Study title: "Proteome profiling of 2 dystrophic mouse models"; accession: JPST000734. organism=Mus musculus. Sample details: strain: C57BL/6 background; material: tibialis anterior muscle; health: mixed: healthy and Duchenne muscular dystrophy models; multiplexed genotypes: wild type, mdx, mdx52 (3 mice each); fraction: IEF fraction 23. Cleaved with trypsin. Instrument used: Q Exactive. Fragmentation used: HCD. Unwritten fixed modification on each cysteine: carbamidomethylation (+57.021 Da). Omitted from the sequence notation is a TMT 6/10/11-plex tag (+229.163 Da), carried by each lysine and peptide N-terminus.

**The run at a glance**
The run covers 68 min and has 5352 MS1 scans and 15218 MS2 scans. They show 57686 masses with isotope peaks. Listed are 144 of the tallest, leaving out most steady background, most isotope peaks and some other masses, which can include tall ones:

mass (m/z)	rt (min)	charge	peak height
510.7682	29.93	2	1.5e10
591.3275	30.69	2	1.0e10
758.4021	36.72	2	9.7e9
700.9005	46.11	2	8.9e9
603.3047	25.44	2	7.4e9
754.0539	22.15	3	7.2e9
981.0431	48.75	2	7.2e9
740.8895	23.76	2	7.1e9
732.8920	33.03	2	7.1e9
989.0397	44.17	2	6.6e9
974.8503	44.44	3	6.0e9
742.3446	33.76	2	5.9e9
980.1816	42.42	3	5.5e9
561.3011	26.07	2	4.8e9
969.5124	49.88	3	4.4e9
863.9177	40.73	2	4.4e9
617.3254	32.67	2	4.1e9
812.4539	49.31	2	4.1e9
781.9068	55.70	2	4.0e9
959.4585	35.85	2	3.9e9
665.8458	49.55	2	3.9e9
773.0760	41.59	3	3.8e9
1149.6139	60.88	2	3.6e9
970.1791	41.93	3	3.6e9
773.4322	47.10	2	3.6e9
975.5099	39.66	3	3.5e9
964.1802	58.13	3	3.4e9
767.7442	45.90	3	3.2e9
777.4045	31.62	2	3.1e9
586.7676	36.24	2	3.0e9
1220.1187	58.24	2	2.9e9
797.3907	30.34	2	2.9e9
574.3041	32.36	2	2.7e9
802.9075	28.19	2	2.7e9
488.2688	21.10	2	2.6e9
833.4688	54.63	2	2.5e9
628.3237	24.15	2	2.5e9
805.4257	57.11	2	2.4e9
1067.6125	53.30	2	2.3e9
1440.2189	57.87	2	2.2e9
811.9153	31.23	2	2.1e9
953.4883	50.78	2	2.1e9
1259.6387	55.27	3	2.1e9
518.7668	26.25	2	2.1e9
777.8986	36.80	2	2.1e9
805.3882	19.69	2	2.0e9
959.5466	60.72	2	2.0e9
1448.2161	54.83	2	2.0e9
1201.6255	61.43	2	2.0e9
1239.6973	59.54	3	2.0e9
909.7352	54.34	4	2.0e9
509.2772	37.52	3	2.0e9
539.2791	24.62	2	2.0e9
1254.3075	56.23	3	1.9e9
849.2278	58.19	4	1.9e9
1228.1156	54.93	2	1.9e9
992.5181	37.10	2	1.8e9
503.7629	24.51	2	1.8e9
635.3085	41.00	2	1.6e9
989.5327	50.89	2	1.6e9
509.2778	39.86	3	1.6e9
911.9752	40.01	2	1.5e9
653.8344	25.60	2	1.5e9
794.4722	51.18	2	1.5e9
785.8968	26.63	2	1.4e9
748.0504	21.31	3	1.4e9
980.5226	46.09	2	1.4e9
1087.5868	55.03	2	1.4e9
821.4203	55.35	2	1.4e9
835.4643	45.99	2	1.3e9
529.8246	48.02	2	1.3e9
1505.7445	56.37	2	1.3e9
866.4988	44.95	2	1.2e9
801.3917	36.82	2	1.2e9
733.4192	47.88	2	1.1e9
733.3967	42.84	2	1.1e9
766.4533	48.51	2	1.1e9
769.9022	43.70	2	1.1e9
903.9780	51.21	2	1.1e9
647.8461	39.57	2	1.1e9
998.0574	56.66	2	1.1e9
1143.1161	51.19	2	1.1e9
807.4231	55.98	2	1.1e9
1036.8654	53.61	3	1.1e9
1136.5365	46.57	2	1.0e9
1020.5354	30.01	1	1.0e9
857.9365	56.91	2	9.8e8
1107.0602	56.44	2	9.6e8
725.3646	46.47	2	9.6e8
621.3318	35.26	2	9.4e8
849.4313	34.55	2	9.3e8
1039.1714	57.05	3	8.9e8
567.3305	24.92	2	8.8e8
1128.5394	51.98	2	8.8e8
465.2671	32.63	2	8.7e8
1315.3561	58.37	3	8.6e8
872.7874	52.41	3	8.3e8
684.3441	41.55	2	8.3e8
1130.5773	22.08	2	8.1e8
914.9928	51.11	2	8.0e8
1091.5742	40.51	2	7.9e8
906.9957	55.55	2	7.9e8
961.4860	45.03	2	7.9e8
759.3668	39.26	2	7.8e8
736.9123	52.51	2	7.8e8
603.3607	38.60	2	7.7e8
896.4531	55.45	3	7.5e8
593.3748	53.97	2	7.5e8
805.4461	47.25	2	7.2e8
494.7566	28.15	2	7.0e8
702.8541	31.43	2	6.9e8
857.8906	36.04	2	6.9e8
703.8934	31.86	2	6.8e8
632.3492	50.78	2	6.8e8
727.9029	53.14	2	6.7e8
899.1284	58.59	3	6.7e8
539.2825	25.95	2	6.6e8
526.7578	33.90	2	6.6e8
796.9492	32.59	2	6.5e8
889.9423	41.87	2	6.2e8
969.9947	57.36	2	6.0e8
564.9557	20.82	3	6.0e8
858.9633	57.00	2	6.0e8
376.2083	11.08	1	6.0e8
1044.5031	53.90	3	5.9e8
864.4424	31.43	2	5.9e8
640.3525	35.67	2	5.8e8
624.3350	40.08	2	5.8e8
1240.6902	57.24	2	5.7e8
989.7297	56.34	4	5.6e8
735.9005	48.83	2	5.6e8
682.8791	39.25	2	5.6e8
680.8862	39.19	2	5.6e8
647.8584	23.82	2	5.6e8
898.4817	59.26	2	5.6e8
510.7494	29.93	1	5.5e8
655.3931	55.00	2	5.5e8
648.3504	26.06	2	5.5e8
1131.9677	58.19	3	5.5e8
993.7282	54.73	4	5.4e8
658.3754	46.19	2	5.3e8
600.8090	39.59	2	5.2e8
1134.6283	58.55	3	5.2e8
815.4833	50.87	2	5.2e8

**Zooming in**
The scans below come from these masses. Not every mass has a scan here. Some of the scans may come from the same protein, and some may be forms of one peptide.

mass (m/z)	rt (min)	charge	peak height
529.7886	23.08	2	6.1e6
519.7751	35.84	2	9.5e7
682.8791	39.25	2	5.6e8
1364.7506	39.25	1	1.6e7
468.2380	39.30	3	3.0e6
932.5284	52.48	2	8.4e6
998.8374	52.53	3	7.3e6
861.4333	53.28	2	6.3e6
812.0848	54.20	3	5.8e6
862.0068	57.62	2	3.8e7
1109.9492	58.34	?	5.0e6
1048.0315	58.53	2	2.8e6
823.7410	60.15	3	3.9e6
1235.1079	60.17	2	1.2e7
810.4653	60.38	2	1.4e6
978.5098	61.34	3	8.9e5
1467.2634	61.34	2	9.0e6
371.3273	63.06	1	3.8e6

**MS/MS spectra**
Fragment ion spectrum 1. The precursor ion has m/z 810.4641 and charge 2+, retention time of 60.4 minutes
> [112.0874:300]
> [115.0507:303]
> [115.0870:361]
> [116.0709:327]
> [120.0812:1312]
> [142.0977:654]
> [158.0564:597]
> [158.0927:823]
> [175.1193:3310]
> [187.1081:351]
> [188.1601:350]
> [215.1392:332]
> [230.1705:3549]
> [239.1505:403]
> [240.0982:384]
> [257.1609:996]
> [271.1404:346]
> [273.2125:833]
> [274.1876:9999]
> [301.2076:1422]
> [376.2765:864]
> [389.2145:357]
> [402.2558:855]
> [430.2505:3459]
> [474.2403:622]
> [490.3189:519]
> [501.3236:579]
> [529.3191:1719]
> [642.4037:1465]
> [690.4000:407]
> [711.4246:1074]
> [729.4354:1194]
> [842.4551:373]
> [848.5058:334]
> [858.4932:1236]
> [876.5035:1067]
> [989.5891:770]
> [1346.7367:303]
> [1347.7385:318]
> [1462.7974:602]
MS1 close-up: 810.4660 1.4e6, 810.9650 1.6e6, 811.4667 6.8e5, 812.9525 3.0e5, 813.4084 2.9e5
Putative peptide: AEVLSFILEDVR (near certain)
Assignments:
- 112.0874: immonium R-NH3
- 120.0812: immonium F
- 158.0927: y1-NH3
- 175.1193: y1
- 230.1705: whole tag
- 257.1609: y2-NH3
- 273.2125: a1
- 274.1876: y2
- 301.2076: b1
- 389.2145: y3
- 402.2558: a2
- 430.2505: b2
- 501.3236: a3
- 529.3191: b3
- 642.4037: b4
- 711.4246: b5-H2O
- 729.4354: b5
- 848.5058: a6
- 858.4932: b6-H2O
- 876.5035: b6
- 989.5891: b7
- 1346.7367: b10
- 1347.7385: b10 isotope

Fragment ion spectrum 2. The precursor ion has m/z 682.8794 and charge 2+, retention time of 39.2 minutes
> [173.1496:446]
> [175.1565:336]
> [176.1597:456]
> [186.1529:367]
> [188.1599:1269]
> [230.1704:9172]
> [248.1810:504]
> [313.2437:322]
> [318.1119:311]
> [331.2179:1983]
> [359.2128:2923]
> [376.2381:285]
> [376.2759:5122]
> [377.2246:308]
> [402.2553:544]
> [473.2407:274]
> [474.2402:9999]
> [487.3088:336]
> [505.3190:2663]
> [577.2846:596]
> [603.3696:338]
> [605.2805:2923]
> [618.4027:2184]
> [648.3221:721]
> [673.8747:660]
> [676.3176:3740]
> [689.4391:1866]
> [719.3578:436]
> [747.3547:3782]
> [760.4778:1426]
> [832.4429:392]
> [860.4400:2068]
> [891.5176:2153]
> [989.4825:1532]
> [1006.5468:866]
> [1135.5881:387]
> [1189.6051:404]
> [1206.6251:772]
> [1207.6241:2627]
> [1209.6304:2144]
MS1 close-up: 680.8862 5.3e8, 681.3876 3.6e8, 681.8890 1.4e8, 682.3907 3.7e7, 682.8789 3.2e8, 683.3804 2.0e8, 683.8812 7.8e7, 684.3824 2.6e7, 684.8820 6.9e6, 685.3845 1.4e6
Putative peptide: EDMAALEK (near certain)
Assignments:
- 230.1704: whole tag
- 318.1119: DMA internal
- 331.2179: a1
- 359.2128: b1
- 376.2759: y1
- 474.2402: b2
- 487.3088: y2-H2O
- 505.3190: y2
- 577.2846: a3
- 605.2805: b3
- 618.4027: y3
- 648.3221: a4
- 673.8747: prec-H2O^2+
- 676.3176: b4
- 689.4391: y4
- 719.3578: a5
- 747.3547: b5
- 760.4778: y5
- 832.4429: a6
- 860.4400: b6
- 891.5176: y6
- 989.4825: b7
- 1006.5468: y7

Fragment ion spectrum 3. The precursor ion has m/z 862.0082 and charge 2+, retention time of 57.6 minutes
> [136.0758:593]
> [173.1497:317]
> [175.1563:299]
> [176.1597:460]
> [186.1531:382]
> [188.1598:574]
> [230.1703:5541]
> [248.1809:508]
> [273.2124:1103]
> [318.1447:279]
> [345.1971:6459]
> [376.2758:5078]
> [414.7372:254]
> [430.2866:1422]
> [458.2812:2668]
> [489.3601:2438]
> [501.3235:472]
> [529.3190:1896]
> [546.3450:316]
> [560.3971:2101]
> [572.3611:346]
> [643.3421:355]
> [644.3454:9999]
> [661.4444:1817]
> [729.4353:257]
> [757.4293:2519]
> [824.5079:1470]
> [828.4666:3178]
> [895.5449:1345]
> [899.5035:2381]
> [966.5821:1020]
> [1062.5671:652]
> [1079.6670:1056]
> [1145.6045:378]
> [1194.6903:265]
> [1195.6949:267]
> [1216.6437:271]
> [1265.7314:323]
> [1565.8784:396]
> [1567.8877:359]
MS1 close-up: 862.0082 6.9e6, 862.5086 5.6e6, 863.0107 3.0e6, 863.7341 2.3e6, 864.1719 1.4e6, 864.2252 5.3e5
Putative peptide: DLADLAAYTALK (near certain)
Assignments:
- 136.0758: immonium Y
- 230.1703: whole tag
- 345.1971: b1
- 376.2758: y1
- 430.2866: a2
- 458.2812: b2
- 489.3601: y2
- 501.3235: a3
- 529.3190: b3
- 560.3971: y3
- 644.3454: b4
- 661.4444: y4
- 729.4353: a5
- 757.4293: b5
- 824.5079: y5
- 828.4666: b6
- 895.5449: y6
- 899.5035: b7
- 966.5821: y7
- 1062.5671: b8
- 1079.6670: y8
- 1145.6045: b9-H2O
- 1194.6903: y9
- 1195.6949: y9 isotope
- 1216.6437: b10-H2O
- 1265.7314: y10

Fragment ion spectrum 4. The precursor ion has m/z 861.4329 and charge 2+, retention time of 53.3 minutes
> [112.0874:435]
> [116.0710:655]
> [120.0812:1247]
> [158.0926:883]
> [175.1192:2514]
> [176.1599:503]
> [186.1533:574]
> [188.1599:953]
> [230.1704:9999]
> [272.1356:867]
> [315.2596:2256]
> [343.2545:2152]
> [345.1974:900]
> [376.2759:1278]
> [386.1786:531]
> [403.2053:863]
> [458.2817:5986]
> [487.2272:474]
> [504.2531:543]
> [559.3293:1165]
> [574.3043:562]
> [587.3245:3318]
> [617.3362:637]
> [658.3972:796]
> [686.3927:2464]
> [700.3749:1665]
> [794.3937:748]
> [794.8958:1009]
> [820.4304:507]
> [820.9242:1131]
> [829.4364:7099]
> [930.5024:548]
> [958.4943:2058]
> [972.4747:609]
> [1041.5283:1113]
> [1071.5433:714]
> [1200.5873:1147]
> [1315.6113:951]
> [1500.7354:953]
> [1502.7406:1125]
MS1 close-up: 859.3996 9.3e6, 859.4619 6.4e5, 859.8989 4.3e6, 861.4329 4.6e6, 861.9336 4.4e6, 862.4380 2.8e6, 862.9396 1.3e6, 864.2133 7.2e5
Putative peptide: IDEVE(me)EM(ox)LTNNR (toss-up); or IDEVEE(me)M(ox)LTNNR (toss-up)
Positional isomers that this scan does not fully resolve.
Assignments (best match):
- 112.0874: immonium R-NH3
- 158.0926: y1-NH3
- 175.1192: y1
- 230.1704: whole tag
- 272.1356: y2-NH3
- 315.2596: a1
- 343.2545: b1
- 386.1786: y3-NH3
- 403.2053: y3
- 458.2817: b2
- 487.2272: y4-NH3
- 504.2531: y4
- 559.3293: a3
- 587.3245: b3
- 617.3362: y5
- 658.3972: a4
- 686.3927: b4
- 700.3749: y6-CH4SO
- 829.4364: prec-CH4SO^2+
- 930.5024: a6
- 958.4943: b6
- 972.4747: y8-CH4SO
- 1041.5283: b7-CH4SO
- 1071.5433: y9-CH4SO
- 1200.5873: y10-CH4SO
- 1315.6113: y11-CH4SO

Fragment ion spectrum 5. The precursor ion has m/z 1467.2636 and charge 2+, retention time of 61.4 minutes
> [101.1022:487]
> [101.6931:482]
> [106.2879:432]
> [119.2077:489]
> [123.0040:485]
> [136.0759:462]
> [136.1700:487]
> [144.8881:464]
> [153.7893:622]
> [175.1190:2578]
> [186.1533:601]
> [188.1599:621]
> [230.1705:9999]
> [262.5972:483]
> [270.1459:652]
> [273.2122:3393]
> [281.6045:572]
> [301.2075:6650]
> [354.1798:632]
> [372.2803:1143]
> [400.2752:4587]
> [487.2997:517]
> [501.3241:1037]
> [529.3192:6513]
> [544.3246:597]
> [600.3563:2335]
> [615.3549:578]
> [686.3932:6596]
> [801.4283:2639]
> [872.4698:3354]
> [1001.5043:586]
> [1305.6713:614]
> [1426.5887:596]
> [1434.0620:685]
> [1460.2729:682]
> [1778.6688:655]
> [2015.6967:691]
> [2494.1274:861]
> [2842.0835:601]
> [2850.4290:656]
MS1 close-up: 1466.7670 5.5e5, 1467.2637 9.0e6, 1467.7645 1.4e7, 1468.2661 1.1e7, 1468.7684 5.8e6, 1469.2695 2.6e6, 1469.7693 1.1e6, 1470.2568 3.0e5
Putative peptide: AVEASNAYSSILQAVQAAEDAAGQALR (very likely)
Assignments:
- 136.0759: immonium Y
- 175.1190: y1
- 230.1705: whole tag
- 273.2122: a1
- 301.2075: b1
- 372.2803: a2
- 400.2752: b2
- 487.2997: y4
- 501.3241: a3
- 529.3192: b3
- 544.3246: y5
- 600.3563: b4
- 615.3549: y6
- 686.3932: y7
- 801.4283: b6
- 872.4698: b7
- 1001.5043: y10

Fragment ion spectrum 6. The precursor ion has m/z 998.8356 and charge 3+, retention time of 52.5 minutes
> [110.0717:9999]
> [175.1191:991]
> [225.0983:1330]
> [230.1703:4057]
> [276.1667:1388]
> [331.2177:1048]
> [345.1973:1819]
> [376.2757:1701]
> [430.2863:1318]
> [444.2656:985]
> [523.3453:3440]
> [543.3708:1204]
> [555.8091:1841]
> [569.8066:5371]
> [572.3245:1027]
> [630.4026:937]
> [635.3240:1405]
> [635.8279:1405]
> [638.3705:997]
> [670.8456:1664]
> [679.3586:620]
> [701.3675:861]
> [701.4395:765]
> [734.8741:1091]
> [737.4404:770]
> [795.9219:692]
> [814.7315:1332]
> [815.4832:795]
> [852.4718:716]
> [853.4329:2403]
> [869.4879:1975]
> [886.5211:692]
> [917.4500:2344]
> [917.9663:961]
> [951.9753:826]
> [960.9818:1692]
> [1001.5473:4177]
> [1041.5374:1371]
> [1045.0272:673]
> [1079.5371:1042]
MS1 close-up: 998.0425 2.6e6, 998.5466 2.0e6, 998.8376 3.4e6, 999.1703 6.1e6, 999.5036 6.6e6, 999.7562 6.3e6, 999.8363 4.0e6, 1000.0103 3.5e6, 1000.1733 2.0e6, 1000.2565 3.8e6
Putative peptide: TVLSANADHMAQIEGLM(ox)DDVDFK (near certain)
Assignments:
- 110.0717: immonium H
- 230.1703: whole tag
- 331.2177: b1
- 376.2757: y1
- 430.2863: b2
- 523.3453: y2
- 543.3708: b3
- 569.8066: b9^2+
- 630.4026: b4
- 635.3240: b10^2+
- 635.8279: b10^2+ isotope
- 638.3705: y3
- 670.8456: b11^2+
- 701.4395: b5
- 734.8741: b12^2+
- 737.4404: y4
- 815.4832: b6
- 852.4718: y5
- 869.4879: b7-NH3
- 886.5211: b7
- 1001.5473: b8

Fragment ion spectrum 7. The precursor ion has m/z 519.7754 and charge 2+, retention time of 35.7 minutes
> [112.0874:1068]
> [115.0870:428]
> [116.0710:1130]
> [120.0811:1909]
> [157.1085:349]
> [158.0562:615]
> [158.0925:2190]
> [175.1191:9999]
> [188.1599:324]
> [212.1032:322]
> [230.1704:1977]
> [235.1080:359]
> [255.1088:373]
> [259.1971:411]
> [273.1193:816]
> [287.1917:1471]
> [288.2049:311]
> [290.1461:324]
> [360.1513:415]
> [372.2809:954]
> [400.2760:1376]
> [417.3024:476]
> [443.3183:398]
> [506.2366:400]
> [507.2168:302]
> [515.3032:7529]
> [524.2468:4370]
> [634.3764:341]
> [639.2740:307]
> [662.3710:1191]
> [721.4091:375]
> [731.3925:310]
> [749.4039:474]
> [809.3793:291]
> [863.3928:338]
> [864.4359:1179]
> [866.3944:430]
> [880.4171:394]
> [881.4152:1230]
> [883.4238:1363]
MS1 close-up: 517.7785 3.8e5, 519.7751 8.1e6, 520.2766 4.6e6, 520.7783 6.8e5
Putative peptide: GLDFSDR (near certain)
Assignments:
- 112.0874: immonium R-NH3
- 120.0811: immonium F
- 157.1085: y1-H2O
- 158.0925: y1-NH3
- 175.1191: y1
- 230.1704: whole tag
- 235.1080: FS internal
- 259.1971: a1
- 273.1193: y2-NH3
- 287.1917: b1
- 290.1461: y2
- 360.1513: y3-NH3
- 372.2809: a2
- 400.2760: b2
- 506.2366: y4-H2O
- 507.2168: y4-NH3
- 515.3032: b3
- 524.2468: y4
- 634.3764: a4
- 639.2740: y5
- 662.3710: b4
- 721.4091: a5
- 731.3925: b5-H2O
- 749.4039: b5
- 864.4359: b6

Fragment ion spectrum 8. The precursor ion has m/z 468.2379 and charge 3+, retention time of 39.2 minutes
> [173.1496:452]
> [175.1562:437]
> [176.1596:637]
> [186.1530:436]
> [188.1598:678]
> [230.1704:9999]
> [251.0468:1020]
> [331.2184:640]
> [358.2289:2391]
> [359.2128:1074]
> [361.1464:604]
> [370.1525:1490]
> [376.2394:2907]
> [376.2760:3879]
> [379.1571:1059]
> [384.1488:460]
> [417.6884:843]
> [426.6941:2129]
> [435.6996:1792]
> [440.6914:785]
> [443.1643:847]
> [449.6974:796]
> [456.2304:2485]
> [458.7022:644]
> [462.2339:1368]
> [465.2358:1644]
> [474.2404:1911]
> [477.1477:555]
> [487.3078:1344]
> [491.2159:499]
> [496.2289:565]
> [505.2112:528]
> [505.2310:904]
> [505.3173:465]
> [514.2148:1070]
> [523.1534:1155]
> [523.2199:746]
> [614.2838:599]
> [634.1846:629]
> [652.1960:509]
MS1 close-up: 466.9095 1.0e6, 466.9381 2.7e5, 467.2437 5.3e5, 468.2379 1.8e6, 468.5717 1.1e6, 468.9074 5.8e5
Putative peptide: no peptide assigned

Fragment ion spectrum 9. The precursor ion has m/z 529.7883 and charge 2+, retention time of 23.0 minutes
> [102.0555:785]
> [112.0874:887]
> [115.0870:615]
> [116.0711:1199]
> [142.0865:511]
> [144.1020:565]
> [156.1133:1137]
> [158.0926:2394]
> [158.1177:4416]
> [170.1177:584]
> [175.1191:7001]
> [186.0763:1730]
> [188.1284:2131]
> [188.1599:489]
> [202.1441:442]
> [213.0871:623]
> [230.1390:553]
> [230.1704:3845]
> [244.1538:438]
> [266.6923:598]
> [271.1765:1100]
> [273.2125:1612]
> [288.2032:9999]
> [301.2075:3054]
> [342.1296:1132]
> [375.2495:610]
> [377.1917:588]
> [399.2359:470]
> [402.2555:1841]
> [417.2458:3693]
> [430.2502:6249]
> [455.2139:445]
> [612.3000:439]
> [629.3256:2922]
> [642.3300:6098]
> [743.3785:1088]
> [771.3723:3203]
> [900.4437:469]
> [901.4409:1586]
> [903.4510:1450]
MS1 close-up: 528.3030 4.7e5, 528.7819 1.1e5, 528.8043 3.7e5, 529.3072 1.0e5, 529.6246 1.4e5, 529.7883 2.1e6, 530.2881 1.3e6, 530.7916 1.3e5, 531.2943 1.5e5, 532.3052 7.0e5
Putative peptide: AEPDELR (near certain)
Assignments:
- 102.0555: immonium E
- 112.0874: immonium R-NH3
- 158.0926: y1-NH3
- 175.1191: y1
- 213.0871: PD internal
- 230.1704: whole tag
- 271.1765: y2-NH3
- 273.2125: a1
- 288.2032: y2
- 301.2075: b1
- 342.1296: EPD internal
- 399.2359: y3-H2O
- 402.2555: a2
- 417.2458: y3
- 430.2502: b2
- 455.2139: PDEL internal
- 612.3000: y5-NH3
- 629.3256: y5
- 642.3300: b4
- 743.3785: a5
- 771.3723: b5

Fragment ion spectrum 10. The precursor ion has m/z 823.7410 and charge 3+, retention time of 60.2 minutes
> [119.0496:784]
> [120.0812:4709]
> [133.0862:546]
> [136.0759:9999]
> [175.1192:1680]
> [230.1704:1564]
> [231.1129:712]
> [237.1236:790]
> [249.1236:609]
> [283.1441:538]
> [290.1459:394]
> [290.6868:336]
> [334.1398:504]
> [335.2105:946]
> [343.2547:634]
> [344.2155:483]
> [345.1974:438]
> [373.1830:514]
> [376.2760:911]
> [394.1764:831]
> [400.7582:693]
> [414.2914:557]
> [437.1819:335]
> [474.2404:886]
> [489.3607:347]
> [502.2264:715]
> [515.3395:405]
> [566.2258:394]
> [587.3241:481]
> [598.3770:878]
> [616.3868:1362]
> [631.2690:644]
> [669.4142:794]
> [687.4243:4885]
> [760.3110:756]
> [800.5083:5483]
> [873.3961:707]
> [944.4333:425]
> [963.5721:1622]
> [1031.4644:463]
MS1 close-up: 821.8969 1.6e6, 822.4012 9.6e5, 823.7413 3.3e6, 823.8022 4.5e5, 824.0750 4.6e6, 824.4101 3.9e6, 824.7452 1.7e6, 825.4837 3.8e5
Putative peptide: LATTALYFTYSALEEEM(ox)DR (near certain)
Assignments:
- 120.0812: immonium F
- 136.0759: immonium Y
- 175.1192: y1
- 230.1704: whole tag
- 231.1129: FT-H2O internal
- 249.1236: FT internal
- 290.1459: y2
- 343.2547: b1
- 373.1830: y3-CH4SO
- 414.2914: b2
- 437.1819: y3
- 502.2264: y4-CH4SO
- 515.3395: b3
- 566.2258: y4
- 598.3770: b4-H2O
- 616.3868: b4
- 631.2690: y5-CH4SO
- 669.4142: b5-H2O
- 687.4243: b5
- 760.3110: y6-CH4SO
- 800.5083: b6
- 873.3961: y7-CH4SO
- 944.4333: y8-CH4SO
- 963.5721: b7
- 1031.4644: y9-CH4SO

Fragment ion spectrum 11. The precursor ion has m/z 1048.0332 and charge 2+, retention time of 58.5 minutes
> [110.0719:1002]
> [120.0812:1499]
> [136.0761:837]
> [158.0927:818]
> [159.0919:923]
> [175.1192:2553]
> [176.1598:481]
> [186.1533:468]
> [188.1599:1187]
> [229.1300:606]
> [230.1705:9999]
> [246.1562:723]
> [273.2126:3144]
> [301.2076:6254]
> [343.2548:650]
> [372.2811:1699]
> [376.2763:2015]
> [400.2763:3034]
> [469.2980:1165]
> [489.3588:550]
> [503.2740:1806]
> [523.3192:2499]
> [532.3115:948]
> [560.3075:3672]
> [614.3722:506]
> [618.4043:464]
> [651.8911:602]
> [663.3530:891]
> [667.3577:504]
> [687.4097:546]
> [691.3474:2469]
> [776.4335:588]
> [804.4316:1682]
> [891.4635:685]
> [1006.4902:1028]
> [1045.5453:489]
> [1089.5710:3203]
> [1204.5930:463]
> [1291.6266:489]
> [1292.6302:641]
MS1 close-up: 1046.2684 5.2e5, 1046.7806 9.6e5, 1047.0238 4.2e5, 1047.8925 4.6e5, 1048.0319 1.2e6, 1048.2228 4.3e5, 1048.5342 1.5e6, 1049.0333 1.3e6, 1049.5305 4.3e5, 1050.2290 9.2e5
Putative peptide: AVCMLSN(deam)TTAIAEAWAR (near certain)
Assignments:
- 158.0927: y1-NH3
- 159.0919: immonium W
- 175.1192: y1
- 229.1300: y2-NH3
- 230.1705: whole tag
- 246.1562: y2
- 273.2126: a1
- 301.2076: b1
- 372.2811: a2
- 400.2763: b2
- 503.2740: y4
- 532.3115: a3
- 560.3075: b3
- 663.3530: a4
- 691.3474: b4
- 776.4335: a5
- 804.4316: b5
- 891.4635: b6
- 1006.4902: b7
- 1089.5710: y10
- 1204.5930: y11
- 1291.6266: y12
- 1292.6302: y12 isotope

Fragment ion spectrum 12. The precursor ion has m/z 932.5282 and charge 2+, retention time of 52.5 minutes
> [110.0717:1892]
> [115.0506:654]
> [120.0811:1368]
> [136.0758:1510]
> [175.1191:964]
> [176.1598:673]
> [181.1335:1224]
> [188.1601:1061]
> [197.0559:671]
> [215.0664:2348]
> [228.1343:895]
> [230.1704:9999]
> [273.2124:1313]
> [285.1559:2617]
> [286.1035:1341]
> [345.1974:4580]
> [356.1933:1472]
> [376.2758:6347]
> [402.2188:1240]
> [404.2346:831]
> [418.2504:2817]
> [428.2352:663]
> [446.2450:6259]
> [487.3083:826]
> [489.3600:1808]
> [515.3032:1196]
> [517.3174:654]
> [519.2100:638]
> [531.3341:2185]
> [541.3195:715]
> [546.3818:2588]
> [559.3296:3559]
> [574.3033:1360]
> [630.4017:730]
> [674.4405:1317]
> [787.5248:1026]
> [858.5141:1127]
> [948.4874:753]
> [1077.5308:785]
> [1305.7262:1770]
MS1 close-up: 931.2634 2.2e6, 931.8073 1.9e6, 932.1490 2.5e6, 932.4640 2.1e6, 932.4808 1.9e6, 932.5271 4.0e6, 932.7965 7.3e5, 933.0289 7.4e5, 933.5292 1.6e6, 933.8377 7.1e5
Putative peptide: DTLPYEELQGLK (near certain)
Assignments:
- 136.0758: immonium Y
- 230.1704: whole tag
- 345.1974: b1
- 376.2758: y1
- 418.2504: a2
- 428.2352: b2-H2O
- 446.2450: b2
- 489.3600: y2
- 519.2100: PYEE internal
- 531.3341: a3
- 541.3195: b3-H2O
- 546.3818: y3
- 559.3296: b3
- 674.4405: y4
- 787.5248: y5
- 948.4874: b6
- 1077.5308: b7
- 1305.7262: y9

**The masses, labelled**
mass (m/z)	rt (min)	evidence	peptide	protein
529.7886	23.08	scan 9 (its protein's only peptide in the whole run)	AEPDELR	Xrn1 (or a close relative) (rests on one peptide)
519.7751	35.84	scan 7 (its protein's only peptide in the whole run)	GLDFSDR	Dctn2 (rests on one peptide)
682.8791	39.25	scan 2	EDMAALEK	Tuba4a (or a close relative)
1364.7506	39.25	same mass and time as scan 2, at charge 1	EDMAALEK	Tuba4a (or a close relative)
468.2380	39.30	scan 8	unassigned	-
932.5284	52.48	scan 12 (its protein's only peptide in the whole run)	DTLPYEELQGLK	Nek9 (rests on one peptide)
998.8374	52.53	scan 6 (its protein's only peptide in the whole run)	TVLSANADHMAQIEGLM(ox)DDVDFK	Hyou1 (rests on one peptide)
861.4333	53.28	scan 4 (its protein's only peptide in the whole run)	IDEVE(me)EM(ox)LTNNR (site uncertain)	Ndufs2 (rests on one peptide)
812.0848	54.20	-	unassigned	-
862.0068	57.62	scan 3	DLADLAAYTALK	Lama5
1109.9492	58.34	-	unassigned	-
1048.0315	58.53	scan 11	AVCMLSN(deam)TTAIAEAWAR	Tuba4a (or a close relative)
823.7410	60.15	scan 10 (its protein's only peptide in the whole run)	LATTALYFTYSALEEEM(ox)DR	Hmox2 (rests on one peptide)
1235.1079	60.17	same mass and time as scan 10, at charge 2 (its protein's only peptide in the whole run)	LATTALYFTYSALEEEM(ox)DR	Hmox2 (rests on one peptide)
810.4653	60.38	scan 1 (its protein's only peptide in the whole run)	AEVLSFILEDVR	Sympk (rests on one peptide)
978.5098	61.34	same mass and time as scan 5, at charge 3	AVEASNAYSSILQAVQAAEDAAGQALR	Lama5
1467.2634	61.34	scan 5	AVEASNAYSSILQAVQAAEDAAGQALR	Lama5
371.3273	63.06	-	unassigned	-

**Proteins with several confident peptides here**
- Scans 2 and 11: 2 peptides of Tubulin alpha-4A chain (Tuba4a, P68368). These scans cover residues 374-390 and 423-430 of its 448 residues. Each could also come from a close relative.
- Scans 3 and 5: 2 peptides of Laminin subunit alpha-5 (Lama5, Q61001). These scans cover residues 2520-2546 and 2754-2765 of its 3718 residues.